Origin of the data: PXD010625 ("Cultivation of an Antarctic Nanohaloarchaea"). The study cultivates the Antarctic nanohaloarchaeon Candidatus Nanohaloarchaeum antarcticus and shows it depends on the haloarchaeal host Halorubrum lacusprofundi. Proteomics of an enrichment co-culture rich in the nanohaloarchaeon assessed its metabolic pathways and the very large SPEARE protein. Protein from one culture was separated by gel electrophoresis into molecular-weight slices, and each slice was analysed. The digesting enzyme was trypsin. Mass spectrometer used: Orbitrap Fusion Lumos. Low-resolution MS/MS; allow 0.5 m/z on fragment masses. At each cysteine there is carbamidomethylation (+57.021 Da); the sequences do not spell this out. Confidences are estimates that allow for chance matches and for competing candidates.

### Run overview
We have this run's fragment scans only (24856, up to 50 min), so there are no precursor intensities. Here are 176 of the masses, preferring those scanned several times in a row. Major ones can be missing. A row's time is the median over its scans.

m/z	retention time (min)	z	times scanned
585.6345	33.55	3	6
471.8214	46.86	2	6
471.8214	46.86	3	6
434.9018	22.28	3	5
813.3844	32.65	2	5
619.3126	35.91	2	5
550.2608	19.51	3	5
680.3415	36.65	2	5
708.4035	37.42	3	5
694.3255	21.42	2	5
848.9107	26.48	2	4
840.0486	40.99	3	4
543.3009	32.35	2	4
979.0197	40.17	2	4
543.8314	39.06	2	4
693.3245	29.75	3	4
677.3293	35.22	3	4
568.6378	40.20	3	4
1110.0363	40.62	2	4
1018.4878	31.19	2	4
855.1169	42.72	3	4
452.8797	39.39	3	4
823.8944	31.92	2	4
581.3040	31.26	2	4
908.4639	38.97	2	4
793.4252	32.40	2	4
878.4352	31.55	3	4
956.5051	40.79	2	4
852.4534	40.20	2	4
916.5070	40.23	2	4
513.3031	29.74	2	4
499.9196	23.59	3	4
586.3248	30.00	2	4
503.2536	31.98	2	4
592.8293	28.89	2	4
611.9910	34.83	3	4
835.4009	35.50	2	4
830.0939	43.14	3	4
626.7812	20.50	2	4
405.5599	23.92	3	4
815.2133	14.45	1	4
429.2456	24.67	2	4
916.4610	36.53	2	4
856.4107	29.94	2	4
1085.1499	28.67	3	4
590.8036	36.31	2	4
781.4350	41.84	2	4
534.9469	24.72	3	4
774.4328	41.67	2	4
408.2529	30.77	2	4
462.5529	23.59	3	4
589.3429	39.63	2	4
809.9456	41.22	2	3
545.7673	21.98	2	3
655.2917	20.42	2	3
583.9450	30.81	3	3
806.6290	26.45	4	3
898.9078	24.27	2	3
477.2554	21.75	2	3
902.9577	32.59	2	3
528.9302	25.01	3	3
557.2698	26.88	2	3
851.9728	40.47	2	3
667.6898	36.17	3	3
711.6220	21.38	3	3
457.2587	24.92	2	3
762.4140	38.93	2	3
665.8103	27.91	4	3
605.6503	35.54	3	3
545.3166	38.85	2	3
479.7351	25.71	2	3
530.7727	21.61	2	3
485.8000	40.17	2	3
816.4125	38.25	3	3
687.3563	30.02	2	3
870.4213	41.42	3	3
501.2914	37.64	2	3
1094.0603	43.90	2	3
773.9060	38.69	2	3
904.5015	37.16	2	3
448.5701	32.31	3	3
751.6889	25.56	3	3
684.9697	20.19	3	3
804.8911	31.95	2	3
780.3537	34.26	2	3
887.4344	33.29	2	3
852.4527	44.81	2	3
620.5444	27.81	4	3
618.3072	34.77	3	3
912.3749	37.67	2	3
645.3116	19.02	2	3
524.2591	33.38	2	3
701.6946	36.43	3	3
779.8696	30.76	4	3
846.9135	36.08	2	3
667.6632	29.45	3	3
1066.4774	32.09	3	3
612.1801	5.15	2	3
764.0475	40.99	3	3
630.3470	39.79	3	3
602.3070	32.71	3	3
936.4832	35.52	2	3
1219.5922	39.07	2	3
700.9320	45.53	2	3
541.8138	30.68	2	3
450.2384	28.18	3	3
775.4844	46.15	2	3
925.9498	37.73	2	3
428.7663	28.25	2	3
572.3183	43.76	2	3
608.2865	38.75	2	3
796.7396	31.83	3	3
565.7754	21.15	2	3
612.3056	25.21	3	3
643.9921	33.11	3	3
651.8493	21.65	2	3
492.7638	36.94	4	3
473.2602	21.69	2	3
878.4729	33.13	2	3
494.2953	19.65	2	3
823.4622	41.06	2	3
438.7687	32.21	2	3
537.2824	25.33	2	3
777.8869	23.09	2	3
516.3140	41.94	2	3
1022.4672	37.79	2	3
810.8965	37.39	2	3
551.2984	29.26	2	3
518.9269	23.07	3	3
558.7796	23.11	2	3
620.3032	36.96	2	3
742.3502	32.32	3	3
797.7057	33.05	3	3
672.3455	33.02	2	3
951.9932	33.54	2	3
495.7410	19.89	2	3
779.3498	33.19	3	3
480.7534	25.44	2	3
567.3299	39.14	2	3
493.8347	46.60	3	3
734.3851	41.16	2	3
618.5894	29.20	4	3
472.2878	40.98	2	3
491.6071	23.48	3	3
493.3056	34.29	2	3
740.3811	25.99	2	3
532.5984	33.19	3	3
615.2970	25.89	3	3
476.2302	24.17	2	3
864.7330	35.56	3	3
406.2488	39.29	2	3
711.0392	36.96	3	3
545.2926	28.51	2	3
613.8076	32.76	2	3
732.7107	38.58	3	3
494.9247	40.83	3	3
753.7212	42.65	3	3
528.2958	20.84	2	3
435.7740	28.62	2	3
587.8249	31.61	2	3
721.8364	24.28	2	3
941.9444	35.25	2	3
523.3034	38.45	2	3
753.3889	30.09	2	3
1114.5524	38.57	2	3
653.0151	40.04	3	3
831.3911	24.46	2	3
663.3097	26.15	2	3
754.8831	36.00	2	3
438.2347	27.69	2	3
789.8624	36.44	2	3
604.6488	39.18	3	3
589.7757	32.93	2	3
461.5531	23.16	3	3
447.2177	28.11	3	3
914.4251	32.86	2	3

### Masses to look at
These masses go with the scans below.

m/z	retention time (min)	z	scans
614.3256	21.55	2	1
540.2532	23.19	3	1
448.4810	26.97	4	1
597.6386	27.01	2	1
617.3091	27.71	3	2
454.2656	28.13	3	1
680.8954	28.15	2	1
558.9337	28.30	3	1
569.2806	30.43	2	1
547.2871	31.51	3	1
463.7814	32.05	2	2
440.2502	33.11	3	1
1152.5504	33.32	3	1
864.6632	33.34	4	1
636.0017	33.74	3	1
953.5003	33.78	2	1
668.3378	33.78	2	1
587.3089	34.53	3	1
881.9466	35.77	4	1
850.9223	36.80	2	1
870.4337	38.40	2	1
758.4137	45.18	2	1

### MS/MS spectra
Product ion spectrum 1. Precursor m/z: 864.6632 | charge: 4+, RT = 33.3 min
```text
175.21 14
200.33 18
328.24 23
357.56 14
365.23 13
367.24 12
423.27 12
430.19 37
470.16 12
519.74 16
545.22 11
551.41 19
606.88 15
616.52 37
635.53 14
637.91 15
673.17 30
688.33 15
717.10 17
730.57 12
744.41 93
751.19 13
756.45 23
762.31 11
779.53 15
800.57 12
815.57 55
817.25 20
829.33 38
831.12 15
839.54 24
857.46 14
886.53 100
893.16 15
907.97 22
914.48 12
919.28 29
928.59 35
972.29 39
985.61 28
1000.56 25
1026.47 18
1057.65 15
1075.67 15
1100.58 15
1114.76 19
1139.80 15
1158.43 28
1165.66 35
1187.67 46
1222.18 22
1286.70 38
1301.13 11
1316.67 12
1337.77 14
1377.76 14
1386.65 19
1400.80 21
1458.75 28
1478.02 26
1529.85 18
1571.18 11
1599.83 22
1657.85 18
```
Fragment matches: 175.21 = y1 +R, 430.19 = y4 +IAA, 545.22 = y5 +D, 616.52 = y6 +A, 744.41 = y8 +GA, 815.57 = y9 +A, 886.53 = y10 +A, 985.61 = y11 +V, 1187.67 = y13 +DS, 1286.70 = y14 +V, 1458.75 = y16 +GD, 1529.85 = y17 +A, 1158.43 = y26++, 328.24 = b3 +AQQ, 893.16 = b18++, 928.59 = b19++ +A, 423.27 = b4-H2O, 839.54 = b9-NH3
Rank 1: AQQIADTAGEREAAADEGAAAGDVDSVAAGAADIAAR (confidence 99%)

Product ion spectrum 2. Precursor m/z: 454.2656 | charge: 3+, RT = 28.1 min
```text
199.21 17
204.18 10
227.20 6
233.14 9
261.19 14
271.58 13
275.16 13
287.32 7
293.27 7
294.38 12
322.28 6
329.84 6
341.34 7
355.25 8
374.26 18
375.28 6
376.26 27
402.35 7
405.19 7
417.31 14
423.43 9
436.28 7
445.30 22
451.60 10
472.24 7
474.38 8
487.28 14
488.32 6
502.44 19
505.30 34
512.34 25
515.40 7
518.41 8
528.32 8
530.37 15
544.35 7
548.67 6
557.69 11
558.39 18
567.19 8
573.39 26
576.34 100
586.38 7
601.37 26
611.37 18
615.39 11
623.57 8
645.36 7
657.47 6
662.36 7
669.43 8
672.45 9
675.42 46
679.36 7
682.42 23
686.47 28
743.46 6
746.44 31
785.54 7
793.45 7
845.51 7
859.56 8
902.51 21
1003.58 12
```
Fragment matches: 204.18 = y2 +GK, 275.16 = y3 +A, 376.26 = y4 +T, 505.30 = y5 +E, 576.34 = y6 +A, 675.42 = y7 +V, 746.44 = y8 +A, 859.56 = y9 +I, 502.44 = b4, 615.39 = b5 +I, 686.47 = b6 +A, 785.54 = b7 +V, 487.28 = y5-H2O, 322.28 = b3-NH3, 669.43 = b6-NH3, 474.38 = a4
Rank 1: IKPYIAVAETAGK (confidence 99%)

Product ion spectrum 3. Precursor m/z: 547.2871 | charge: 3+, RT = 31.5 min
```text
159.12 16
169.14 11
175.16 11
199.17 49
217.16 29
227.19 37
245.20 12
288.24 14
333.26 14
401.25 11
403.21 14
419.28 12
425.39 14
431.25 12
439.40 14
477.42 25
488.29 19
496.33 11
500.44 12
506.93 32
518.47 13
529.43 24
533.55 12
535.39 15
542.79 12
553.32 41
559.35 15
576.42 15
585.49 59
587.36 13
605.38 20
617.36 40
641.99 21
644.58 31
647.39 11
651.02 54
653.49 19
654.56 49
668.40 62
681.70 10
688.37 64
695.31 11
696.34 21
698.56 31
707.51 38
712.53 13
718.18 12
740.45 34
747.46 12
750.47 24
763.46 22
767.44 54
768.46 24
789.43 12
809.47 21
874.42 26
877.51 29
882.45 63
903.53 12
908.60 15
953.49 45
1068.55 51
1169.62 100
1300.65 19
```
Fragment matches: 175.16 = y1 +R, 288.24 = y2 +I, 425.39 = y3 +H, 496.33 = y4 +A, 553.32 = y5 +G, 668.40 = y6 +D, 767.44 = y7 +V, 882.45 = y8 +D, 953.49 = y9 +A, 477.42 = y9++, 1068.55 = y10 +D, 1169.62 = y11 +T, 585.49 = y11++, 1300.65 = y12 +M, 651.02 = y12++, 707.51 = y13++ +I, 227.19 = b2 +II, 576.42 = y11-H2O++, 641.99 = y12-H2O++, 740.45 = b7-H2O, 199.17 = a2, 768.46 = y7 13C
Rank 1: IIIMTDADVDGAHIR (confidence 80%) or LILMTDADVDGAHIR (confidence 20%)
Mass alone cannot separate the I and L versions.

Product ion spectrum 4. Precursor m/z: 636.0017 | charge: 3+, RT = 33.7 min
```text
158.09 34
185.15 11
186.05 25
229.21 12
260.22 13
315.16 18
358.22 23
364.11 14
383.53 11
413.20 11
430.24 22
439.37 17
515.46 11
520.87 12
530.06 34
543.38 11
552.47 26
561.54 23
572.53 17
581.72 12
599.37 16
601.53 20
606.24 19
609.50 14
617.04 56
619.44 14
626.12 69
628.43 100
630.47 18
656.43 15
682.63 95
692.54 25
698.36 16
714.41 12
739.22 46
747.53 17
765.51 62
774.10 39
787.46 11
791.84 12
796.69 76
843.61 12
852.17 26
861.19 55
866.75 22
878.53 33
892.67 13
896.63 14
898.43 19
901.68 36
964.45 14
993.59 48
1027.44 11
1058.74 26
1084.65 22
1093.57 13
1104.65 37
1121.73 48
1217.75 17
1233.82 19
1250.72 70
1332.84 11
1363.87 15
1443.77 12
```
Fragment matches: 260.22 = y2 +IK, 628.43 = y6, 765.51 = y7 +H, 383.53 = y7++, 878.53 = y8 +I, 993.59 = y9 +D, 1121.73 = y10 +Q, 561.54 = y10++, 1250.72 = y11 +E, 626.12 = y11++, 1363.87 = y12 +L, 682.63 = y12++, 796.69 = y14++ +DL, 861.19 = y15++ +E, 896.63 = y16++ +A, 186.05 = b2 +NA, 315.16 = b3 +E, 543.38 = b5 +DL, 656.43 = b6 +L, 747.53 = y7-H2O, 552.47 = y10-H2O++, 617.04 = y11-H2O++, 787.46 = y14-H2O++, 852.17 = y15-H2O++, 413.20 = b4-NH3, 158.09 = a2, 430.24 = y4 or b4, 739.22 = y13++ or b13++
Rank 1: NAEDLLEQDIHPTAVIK (confidence 99%)

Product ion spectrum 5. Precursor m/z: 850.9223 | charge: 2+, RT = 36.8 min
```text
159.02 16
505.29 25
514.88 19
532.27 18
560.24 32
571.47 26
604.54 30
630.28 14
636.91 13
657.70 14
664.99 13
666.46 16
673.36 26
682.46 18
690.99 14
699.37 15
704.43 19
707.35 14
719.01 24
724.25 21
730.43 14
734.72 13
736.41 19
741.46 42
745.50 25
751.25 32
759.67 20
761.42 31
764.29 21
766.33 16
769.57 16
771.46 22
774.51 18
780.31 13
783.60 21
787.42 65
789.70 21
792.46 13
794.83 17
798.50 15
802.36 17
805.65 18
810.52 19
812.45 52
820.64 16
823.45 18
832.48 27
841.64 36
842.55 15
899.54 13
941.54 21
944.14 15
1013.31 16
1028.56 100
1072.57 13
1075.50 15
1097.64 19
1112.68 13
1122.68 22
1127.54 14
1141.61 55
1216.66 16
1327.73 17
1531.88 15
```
Fragment matches: no assignments
Rank 1: no peptide assigned

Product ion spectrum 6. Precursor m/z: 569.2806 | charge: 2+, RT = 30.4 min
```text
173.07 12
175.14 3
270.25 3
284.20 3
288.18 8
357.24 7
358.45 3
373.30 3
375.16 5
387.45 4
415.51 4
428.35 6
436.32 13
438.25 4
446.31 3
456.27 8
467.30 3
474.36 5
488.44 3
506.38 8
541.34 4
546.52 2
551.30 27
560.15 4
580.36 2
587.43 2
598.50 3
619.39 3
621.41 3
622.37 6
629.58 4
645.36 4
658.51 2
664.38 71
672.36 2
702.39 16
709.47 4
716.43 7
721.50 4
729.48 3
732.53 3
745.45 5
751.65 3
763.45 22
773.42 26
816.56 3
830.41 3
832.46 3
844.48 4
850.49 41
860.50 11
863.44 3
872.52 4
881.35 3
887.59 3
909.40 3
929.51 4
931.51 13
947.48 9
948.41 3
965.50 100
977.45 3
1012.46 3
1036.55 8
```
Fragment matches: 175.14 = y1 +R, 436.32 = y3 +NF, 551.30 = y4 +D, 664.38 = y5 +I, 763.45 = y6 +V, 850.49 = y7 +S, 965.50 = y8 +D, 1036.55 = y9 +A, 173.07 = b2 +TA, 288.18 = b3 +D, 375.16 = b4 +S, 587.43 = b6 +VI, 702.39 = b7 +D, 816.56 = b8 +N, 745.45 = y6-H2O, 832.46 = y7-H2O, 947.48 = y8-H2O, 357.24 = b4-H2O, 456.27 = b5-H2O, 446.31 = a5
Rank 1: TADSVIDNFR (confidence 99%)

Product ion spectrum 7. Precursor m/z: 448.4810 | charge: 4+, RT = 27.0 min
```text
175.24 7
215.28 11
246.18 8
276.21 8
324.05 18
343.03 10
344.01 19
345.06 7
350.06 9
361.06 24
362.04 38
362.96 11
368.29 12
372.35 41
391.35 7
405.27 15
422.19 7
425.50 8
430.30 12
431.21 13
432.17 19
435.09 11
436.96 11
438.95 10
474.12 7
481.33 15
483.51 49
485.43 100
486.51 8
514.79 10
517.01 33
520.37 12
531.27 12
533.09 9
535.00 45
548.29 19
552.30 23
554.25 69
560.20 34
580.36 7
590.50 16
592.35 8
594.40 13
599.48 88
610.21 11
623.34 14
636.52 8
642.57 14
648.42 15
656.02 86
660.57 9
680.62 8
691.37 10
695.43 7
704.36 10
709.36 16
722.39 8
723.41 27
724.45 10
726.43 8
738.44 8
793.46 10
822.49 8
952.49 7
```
Fragment matches: 175.24 = y1 +R, 246.18 = y2 +A, 531.27 = y4 +RE, 372.35 = y6++ +PD, 436.96 = y7++ +E, 485.43 = y8++ +P, 535.00 = y9++ +V, 599.48 = y10++ +E, 656.02 = y11++ +I, 483.51 = y12+++ +H, 517.01 = y13+++ +T, 560.20 = y14+++ +E, 481.33 = b4, 594.40 = b5 +I, 723.41 = b6 +E, 362.04 = b6++, 822.49 = b7 +V, 709.36 = b12++, 726.43 = y6-NH3, 952.49 = y8-NH3, 215.28 = a2, 695.43 = a6, 324.05 = y8+++ or y5++
Rank 1: LETHIEVPEPDREAR (confidence 99%)

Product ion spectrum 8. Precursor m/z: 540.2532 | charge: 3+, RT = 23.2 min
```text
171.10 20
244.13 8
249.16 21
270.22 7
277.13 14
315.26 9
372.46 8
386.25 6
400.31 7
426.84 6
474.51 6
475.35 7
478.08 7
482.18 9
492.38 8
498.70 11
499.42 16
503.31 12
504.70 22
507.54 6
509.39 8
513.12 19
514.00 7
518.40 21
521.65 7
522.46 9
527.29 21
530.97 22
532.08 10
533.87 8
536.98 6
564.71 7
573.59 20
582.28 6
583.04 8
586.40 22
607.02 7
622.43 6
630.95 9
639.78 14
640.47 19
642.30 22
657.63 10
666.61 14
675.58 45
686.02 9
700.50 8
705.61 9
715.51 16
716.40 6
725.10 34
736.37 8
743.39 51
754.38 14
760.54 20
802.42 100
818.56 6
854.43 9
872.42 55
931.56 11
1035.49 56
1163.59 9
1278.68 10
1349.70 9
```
Fragment matches: 527.29 = y5, 642.30 = y6 +D, 743.39 = y7 +T, 372.46 = y7++, 872.42 = y8 +E, 1035.49 = y9 +Y, 518.40 = y9++, 1163.59 = y10 +Q, 582.28 = y10++, 1278.68 = y11 +D, 639.78 = y11++, 426.84 = y11+++, 1349.70 = y12 +A, 675.58 = y12++, 725.10 = y13++ +V, 760.54 = y14++ +A, 507.54 = y14+++, 171.10 = b2 +VA, 270.22 = b3 +V, 854.43 = y8-H2O, 630.95 = y11-H2O++
Rank 1: VAVADQYETDSGHAR (confidence 99%)

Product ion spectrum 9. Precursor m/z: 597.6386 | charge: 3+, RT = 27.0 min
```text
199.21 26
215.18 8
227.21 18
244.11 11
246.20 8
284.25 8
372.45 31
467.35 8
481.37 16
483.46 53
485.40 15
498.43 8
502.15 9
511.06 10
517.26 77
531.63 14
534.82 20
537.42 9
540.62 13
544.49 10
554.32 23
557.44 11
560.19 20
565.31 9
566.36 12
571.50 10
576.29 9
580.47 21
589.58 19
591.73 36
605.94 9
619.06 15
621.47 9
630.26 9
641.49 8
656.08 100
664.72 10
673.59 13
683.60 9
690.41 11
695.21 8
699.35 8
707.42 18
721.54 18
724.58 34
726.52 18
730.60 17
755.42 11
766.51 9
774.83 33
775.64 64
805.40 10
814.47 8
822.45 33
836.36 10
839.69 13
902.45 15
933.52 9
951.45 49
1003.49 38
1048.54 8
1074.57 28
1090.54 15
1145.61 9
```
Same neutral mass as scan 7, in a different charge state and at about the same time. Recurring here: scan 7's y2, y6++, y8++, y9++, y11++, y12+++, y13+++ and y14+++.
Fragment matches: 246.20 = y2 +AR, 372.45 = y6++, 485.40 = y8++ +PE, 534.82 = y9++ +V, 656.08 = y11++ +IE, 724.58 = y12++ +H, 483.46 = y12+++, 774.83 = y13++ +T, 517.26 = y13+++, 839.69 = y14++ +E, 560.19 = y14+++, 481.37 = b4, 822.45 = b7 +IEV, 1048.54 = b9 +PE, 1145.61 = b10 +P, 576.29 = b5-H2O, 215.18 = a2, 566.36 = a5, 591.73 = prec-H2O+++
Rank 1: LETHIEVPEPDREAR (confidence 99%)

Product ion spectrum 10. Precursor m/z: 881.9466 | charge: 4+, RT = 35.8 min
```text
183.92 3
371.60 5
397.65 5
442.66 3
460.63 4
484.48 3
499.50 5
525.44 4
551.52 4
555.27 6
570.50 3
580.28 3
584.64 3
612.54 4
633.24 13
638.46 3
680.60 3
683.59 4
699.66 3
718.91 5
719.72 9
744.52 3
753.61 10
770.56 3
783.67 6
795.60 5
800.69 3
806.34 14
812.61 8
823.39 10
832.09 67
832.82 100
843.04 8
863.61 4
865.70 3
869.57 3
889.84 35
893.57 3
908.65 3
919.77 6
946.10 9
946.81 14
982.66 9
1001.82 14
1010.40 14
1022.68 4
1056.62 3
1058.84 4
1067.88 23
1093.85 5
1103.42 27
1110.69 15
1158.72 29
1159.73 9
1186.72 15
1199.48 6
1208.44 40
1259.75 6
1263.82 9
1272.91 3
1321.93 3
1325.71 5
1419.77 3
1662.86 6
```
Fragment matches: 551.52 = y5, 919.77 = y8 +LVR, 460.63 = y8++, 633.24 = y11++ +TED, 783.67 = y14++ +EGD, 1662.86 = y15 +P, 832.09 = y15++, 889.84 = y16++ +D, 946.10 = y17++ +L, 1010.40 = y18++ +Q, 1067.88 = y19++ +D, 1103.42 = y20++ +A, 1208.44 = y22++ +PL, 1321.93 = y24++ +VQ, 484.48 = b5, 612.54 = b7 +GA, 683.59 = b8 +A, 812.61 = b9 +E, 982.66 = b11 +AV, 1110.69 = b12 +Q, 1419.77 = y13-NH3
Rank 1: ALGEIGAAEAVQPLADQLDPEGDTEDLVRPHAAR (confidence 99%)

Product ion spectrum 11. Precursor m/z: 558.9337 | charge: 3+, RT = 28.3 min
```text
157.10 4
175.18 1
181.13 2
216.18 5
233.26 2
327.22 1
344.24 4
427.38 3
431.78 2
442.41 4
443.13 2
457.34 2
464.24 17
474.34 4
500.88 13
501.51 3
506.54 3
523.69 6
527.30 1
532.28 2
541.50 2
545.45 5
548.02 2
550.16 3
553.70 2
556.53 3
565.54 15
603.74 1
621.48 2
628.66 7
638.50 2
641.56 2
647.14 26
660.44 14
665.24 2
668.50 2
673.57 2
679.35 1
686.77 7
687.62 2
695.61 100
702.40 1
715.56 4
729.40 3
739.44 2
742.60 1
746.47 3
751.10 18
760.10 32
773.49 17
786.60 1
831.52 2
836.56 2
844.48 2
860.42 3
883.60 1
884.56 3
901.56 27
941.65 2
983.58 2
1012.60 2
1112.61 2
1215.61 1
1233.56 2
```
Fragment matches: 739.44 = y6, 427.38 = y7++ +N, 500.88 = y8++ +F, 565.54 = y9++ +E, 647.14 = y10++ +Y, 695.61 = y11++ +P, 464.24 = y11+++, 760.10 = y12++ +E, 751.10 = b13++ or y12-H2O++
Rank 1: GVEPYEFNTYGSRR (confidence 99%)

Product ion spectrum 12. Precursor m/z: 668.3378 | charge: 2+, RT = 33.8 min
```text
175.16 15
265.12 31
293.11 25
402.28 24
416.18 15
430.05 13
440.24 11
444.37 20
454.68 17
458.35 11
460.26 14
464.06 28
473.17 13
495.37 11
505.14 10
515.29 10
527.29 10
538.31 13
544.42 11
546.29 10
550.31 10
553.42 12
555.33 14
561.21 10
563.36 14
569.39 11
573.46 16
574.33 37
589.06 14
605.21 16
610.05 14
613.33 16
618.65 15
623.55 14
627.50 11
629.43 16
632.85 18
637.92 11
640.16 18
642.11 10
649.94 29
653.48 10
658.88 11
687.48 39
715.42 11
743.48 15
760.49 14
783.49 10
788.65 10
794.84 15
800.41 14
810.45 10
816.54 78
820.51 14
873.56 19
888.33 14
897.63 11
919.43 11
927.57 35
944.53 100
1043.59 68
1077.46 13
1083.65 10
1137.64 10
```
Fragment matches: 175.16 = y1 +R, 460.26 = y3 +WV, 574.33 = y4 +N, 687.48 = y5 +L, 816.54 = y6 +E, 944.53 = y7 +Q, 1043.59 = y8 +V, 293.11 = b2 +EY, 265.12 = a2
Rank 1: EYVQELNWVR (confidence 98%)

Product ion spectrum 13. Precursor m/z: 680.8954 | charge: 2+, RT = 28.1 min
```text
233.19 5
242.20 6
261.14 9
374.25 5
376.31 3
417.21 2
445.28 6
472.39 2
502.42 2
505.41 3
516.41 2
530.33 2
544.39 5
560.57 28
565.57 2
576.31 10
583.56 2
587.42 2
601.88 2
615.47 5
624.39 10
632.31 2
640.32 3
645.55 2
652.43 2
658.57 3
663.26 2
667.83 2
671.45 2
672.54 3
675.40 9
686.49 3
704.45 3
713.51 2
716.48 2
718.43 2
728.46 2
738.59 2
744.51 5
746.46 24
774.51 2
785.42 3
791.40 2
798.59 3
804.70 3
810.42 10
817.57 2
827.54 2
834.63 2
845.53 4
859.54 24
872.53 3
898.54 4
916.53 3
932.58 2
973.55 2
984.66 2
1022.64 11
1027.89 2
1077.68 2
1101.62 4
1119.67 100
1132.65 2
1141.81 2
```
The same neutral mass as scan 2, in a different charge state and at about the same time. The peaks in common include scan 2's b6, b7, y4, y5, y6, y7, y8 and y9.
Fragment matches: 376.31 = y4, 505.41 = y5 +E, 576.31 = y6 +A, 675.40 = y7 +V, 746.46 = y8 +A, 859.54 = y9 +I, 1022.64 = y10 +Y, 1119.67 = y11 +P, 560.57 = y11++, 624.39 = y12++ +K, 242.20 = b2 +IK, 502.42 = b4 +PY, 615.47 = b5 +I, 686.49 = b6 +A, 785.42 = b7 +V, 728.46 = y8-H2O, 1101.62 = y11-H2O, 587.42 = a5
Rank 1: IKPYIAVAETAGK (confidence 99%)

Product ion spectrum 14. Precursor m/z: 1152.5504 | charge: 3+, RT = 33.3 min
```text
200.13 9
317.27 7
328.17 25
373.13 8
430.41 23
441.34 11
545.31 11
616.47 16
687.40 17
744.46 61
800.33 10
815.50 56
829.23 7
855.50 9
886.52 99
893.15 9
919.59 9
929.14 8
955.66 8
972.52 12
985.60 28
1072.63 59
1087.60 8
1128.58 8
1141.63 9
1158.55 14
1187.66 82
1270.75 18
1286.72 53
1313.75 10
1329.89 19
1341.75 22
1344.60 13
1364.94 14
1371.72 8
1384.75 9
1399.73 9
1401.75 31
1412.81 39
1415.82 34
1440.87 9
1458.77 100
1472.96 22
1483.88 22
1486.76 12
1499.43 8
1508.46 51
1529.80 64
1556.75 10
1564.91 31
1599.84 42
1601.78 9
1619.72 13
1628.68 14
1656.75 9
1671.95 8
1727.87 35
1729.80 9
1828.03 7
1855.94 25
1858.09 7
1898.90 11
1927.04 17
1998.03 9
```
Same neutral mass as scan 1, at another charge and at about the same time. Shared peaks include that scan's y8, y9, y10, y11, y13, y14, y16 and y17.
Fragment matches: 317.27 = y3 +AAR, 430.41 = y4 +I, 545.31 = y5 +D, 616.47 = y6 +A, 687.40 = y7 +A, 744.46 = y8 +G, 373.13 = y8++, 815.50 = y9 +A, 886.52 = y10 +A, 985.60 = y11 +V, 1072.63 = y12 +S, 1187.66 = y13 +D, 1286.72 = y14 +V, 1401.75 = y15 +D, 1458.77 = y16 +G, 1529.80 = y17 +A, 1671.95 = y19 +AA, 1858.09 = y21 +EG, 1364.94 = y30++, 1472.96 = y32++ +DT, 1508.46 = y33++ +A, 1564.91 = y34++ +I, 1628.68 = y35++ +Q, 200.13 = b2 +AQ, 328.17 = b3 +Q, 441.34 = b4 +I, 1141.63 = b11, 1270.75 = b12 +E, 1341.75 = b13 +A, 1412.81 = b14 +A, 1483.88 = b15 +A, 1727.87 = b17 +DE, 893.15 = b18++ +G, 1855.94 = b19 +A, 1927.04 = b20 +A, 1998.03 = b21 +A, 1499.43 = y33-H2O++, 919.59 = b19-H2O++, 1313.75 = a13, 1384.75 = y15-NH3 or a14
Rank 1: AQQIADTAGEREAAADEGAAAGDVDSVAAGAADIAAR (confidence 99%)

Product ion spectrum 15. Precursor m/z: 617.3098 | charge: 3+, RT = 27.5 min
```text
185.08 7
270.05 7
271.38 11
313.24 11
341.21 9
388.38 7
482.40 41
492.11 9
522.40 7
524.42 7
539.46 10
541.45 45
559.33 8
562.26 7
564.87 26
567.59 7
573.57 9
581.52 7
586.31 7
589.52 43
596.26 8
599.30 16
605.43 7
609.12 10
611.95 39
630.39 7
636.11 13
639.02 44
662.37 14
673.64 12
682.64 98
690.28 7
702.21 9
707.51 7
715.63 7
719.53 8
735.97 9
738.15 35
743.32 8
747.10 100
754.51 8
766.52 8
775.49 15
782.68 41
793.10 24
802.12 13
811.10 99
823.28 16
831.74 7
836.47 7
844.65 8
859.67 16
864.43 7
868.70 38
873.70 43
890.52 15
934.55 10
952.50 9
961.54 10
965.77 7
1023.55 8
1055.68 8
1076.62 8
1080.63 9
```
Fragment matches: 541.45 = y4, 271.38 = y4++, 482.40 = y8++, 589.52 = y10++ +VD, 639.02 = y11++ +V, 682.64 = y12++ +S, 747.10 = y13++ +E, 782.68 = y14++ +A, 811.10 = y15++ +G, 313.24 = y2-H2O, 524.42 = y4-NH3, 802.12 = y15-H2O++, 270.05 = b3-NH3, 341.21 = b4-NH3
Rank 1: DNGAESVVDAHVDPIRR (confidence 98%)

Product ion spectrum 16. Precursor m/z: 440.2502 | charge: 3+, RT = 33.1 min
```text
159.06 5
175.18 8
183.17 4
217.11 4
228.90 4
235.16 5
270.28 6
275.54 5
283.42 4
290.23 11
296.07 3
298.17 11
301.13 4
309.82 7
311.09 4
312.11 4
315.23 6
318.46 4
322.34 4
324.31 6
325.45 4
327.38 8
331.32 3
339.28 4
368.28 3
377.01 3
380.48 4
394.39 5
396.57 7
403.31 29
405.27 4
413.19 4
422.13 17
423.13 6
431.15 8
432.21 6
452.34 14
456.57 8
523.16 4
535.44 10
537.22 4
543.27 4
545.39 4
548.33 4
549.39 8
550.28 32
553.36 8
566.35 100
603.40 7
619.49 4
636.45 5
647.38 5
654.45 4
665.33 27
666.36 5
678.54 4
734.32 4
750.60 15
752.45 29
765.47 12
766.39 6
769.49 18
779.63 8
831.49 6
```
Fragment matches: 175.18 = y1 +R, 290.23 = y2 +D, 403.31 = y3 +L, 550.28 = y4 +F, 665.33 = y5 +D, 339.28 = b3 +KPL, 452.34 = b4 +L, 553.36 = b5 +T, 654.45 = b6 +T, 769.49 = b7 +D, 535.44 = b5-H2O, 636.45 = b6-H2O, 752.45 = b7-NH3, 666.36 = y5 13C
Rank 1: KPLLTTDFLDR (confidence 99%)

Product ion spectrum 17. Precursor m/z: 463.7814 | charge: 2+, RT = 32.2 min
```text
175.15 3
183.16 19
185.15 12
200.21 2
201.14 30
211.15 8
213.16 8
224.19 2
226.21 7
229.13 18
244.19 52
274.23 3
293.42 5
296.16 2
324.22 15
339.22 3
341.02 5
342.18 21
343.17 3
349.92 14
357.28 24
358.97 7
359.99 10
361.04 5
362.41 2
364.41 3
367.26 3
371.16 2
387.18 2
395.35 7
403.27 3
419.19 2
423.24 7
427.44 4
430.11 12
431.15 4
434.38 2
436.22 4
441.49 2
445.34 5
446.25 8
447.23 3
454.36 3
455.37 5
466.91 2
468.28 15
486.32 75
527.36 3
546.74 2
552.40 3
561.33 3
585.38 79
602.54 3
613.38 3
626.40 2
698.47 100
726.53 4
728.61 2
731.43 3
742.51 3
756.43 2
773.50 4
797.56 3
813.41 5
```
Fragment matches: 244.19 = y2 +PK, 357.28 = y3 +L, 486.32 = y4 +E, 585.38 = y5 +V, 698.47 = y6 +L, 349.92 = y6++, 797.56 = y7 +V, 229.13 = b2 +EV, 342.18 = b3 +L, 226.21 = y2-H2O, 339.22 = y3-H2O, 468.28 = y4-H2O, 211.15 = b2-H2O, 324.22 = b3-H2O, 423.24 = b4-H2O, 552.40 = b5-H2O, 201.14 = a2
Rank 1: EVLVELPK (confidence 50%) or EVLVEIPK (confidence 50%)
Mass alone cannot separate the I and L versions.

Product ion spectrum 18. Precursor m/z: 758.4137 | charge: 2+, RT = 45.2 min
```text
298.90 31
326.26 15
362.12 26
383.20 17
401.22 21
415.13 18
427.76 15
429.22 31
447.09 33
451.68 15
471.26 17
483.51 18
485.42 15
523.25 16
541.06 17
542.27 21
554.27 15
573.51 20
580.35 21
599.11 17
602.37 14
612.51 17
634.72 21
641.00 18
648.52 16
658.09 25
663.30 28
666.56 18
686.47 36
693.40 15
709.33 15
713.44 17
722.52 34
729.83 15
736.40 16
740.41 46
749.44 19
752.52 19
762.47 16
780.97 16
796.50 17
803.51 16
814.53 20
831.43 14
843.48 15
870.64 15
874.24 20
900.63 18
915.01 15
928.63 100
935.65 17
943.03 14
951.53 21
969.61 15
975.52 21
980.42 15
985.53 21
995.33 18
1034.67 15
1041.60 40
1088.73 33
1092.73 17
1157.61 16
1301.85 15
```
Fragment matches: 573.51 = y5, 686.47 = y6 +I, 814.53 = y7 +Q, 928.63 = y8 +N, 1041.60 = y9 +I, 362.12 = b3 +MDD, 1157.61 = b10, 796.50 = y7-H2O, 749.44 = prec-H2O++
Rank 1: MDDLINQILTLAR (confidence 99%)

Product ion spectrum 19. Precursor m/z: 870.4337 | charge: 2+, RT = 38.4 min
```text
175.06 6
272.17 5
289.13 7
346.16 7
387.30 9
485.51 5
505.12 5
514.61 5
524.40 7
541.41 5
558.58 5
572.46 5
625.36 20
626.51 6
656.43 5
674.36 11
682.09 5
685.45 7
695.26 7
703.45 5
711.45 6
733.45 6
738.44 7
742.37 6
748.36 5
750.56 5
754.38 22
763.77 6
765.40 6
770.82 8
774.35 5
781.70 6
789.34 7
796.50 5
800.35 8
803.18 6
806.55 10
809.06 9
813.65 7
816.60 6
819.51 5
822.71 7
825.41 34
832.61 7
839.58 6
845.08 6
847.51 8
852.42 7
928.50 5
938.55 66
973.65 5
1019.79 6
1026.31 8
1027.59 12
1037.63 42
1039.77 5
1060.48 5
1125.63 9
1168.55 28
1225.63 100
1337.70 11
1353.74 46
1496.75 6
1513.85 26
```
Fragment matches: 175.06 = y1 +R, 524.40 = y3 +WY, 625.36 = y4 +T, 754.38 = y5 +E, 825.41 = y6 +A, 938.55 = y7 +L, 1037.63 = y8 +V, 1168.55 = y9 +M, 1225.63 = y10 +G, 1353.74 = y11 +Q, 1513.85 = y12 +C, 387.30 = b3 +LLC, 572.46 = b5 +QG, 703.45 = b6 +M, 1496.75 = y12-NH3, 685.45 = b6-H2O, 626.51 = y4 13C
Rank 1: LLCQGMVLAETWYR (confidence 99%)

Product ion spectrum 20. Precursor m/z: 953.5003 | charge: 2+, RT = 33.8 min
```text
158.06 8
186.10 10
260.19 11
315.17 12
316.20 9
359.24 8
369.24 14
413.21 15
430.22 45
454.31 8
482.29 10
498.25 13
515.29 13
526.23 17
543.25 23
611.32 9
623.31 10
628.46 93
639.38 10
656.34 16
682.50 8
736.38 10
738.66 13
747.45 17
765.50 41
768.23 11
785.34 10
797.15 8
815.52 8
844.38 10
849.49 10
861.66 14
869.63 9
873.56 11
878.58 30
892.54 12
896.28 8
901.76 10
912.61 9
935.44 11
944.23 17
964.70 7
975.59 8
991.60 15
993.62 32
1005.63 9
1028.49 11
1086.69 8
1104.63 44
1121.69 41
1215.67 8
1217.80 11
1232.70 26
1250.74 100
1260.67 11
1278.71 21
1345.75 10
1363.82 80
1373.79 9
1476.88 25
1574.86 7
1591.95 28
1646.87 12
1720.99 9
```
The same neutral mass as scan 4, in a different charge state and at about the same time. Shared peaks include scan 4's y6, y7, y8, y9, y10, y11, y12 and y12++.
Fragment matches: 260.19 = y2 +IK, 359.24 = y3 +V, 628.46 = y6 +PTA, 765.50 = y7 +H, 878.58 = y8 +I, 993.62 = y9 +D, 1121.69 = y10 +Q, 1250.74 = y11 +E, 1363.82 = y12 +L, 682.50 = y12++, 1476.88 = y13 +L, 1591.95 = y14 +D, 1720.99 = y15 +E, 186.10 = b2 +NA, 315.17 = b3 +E, 430.22 = b4 +D, 543.25 = b5 +L, 656.34 = b6 +L, 785.34 = b7 +E, 1028.49 = b9 +QD, 1278.71 = b11 +IH, 1646.87 = b15, 747.45 = y7-H2O, 975.59 = y9-H2O, 1104.63 = y10-NH3, 1232.70 = y11-H2O, 1345.75 = y12-H2O, 1574.86 = y14-NH3, 413.21 = b4-NH3, 526.23 = b5-NH3, 639.38 = b6-NH3, 1260.67 = b11-H2O, 158.06 = a2, 515.29 = a5
Rank 1: NAEDLLEQDIHPTAVIK (confidence 99%)

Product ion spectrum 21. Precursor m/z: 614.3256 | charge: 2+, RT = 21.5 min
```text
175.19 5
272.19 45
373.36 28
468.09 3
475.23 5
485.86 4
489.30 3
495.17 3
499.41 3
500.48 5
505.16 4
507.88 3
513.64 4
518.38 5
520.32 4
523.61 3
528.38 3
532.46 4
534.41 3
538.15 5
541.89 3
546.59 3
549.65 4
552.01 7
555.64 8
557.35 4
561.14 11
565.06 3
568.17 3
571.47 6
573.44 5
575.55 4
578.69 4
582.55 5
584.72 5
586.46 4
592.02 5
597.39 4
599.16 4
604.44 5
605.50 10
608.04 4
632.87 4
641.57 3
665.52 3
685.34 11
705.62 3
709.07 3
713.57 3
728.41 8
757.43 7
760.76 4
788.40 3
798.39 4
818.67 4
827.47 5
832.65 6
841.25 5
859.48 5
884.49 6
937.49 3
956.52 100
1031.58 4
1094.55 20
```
Fragment matches: 175.19 = y1 +R, 272.19 = y2 +P, 956.52 = b9, 685.34 = y6 or b7, 605.50 = prec-H2O++
Rank 1: IDQVSAARDPR (confidence 95%)

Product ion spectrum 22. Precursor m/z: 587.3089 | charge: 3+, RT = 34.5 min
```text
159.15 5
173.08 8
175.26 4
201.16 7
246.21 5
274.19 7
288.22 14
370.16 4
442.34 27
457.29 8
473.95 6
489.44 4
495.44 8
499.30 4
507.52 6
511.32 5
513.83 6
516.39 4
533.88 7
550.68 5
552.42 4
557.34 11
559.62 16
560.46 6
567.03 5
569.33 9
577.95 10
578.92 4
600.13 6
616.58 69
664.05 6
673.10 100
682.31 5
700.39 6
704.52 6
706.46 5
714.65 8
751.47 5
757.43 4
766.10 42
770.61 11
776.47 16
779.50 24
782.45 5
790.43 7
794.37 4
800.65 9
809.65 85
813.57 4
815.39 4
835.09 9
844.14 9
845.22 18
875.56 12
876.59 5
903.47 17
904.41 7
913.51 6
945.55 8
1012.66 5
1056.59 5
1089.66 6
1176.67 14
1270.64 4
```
Fragment matches: 175.26 = y1 +R, 274.19 = y2 +V, 442.34 = y4 +AP, 557.34 = y5 +D, 704.52 = y6 +F, 495.44 = y8++ +RE, 559.62 = y9++ +E, 616.58 = y10++ +I, 673.10 = y11++ +L, 766.10 = y12++ +W, 809.65 = y13++ +S, 845.22 = y14++ +A, 1056.59 = b9, 815.39 = y7-H2O, 800.65 = y13-H2O++, 159.15 = Imm-W
Rank 1: AASWLIEREFDAPVR (confidence 99%)

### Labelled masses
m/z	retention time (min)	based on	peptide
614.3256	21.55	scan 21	IDQVSAARDPR
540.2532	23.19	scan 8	VAVADQYETDSGHAR
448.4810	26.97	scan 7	LETHIEVPEPDREAR
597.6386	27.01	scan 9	LETHIEVPEPDREAR
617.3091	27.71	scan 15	DNGAESVVDAHVDPIRR
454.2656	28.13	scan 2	IKPYIAVAETAGK
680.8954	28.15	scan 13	IKPYIAVAETAGK
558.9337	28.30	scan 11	GVEPYEFNTYGSRR
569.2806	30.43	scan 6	TADSVIDNFR
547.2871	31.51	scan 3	IIIMTDADVDGAHIR (I or L uncertain)
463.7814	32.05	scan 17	EVLVELPK (I or L uncertain)
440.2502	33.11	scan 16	KPLLTTDFLDR
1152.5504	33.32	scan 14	AQQIADTAGEREAAADEGAAAGDVDSVAAGAADIAAR
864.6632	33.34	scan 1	AQQIADTAGEREAAADEGAAAGDVDSVAAGAADIAAR
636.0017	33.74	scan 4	NAEDLLEQDIHPTAVIK
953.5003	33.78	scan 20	NAEDLLEQDIHPTAVIK
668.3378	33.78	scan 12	EYVQELNWVR
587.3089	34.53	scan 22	AASWLIEREFDAPVR
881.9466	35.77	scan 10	ALGEIGAAEAVQPLADQLDPEGDTEDLVRPHAAR
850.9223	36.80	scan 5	unlabelled
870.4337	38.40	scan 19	LLCQGMVLAETWYR
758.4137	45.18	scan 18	MDDLINQILTLAR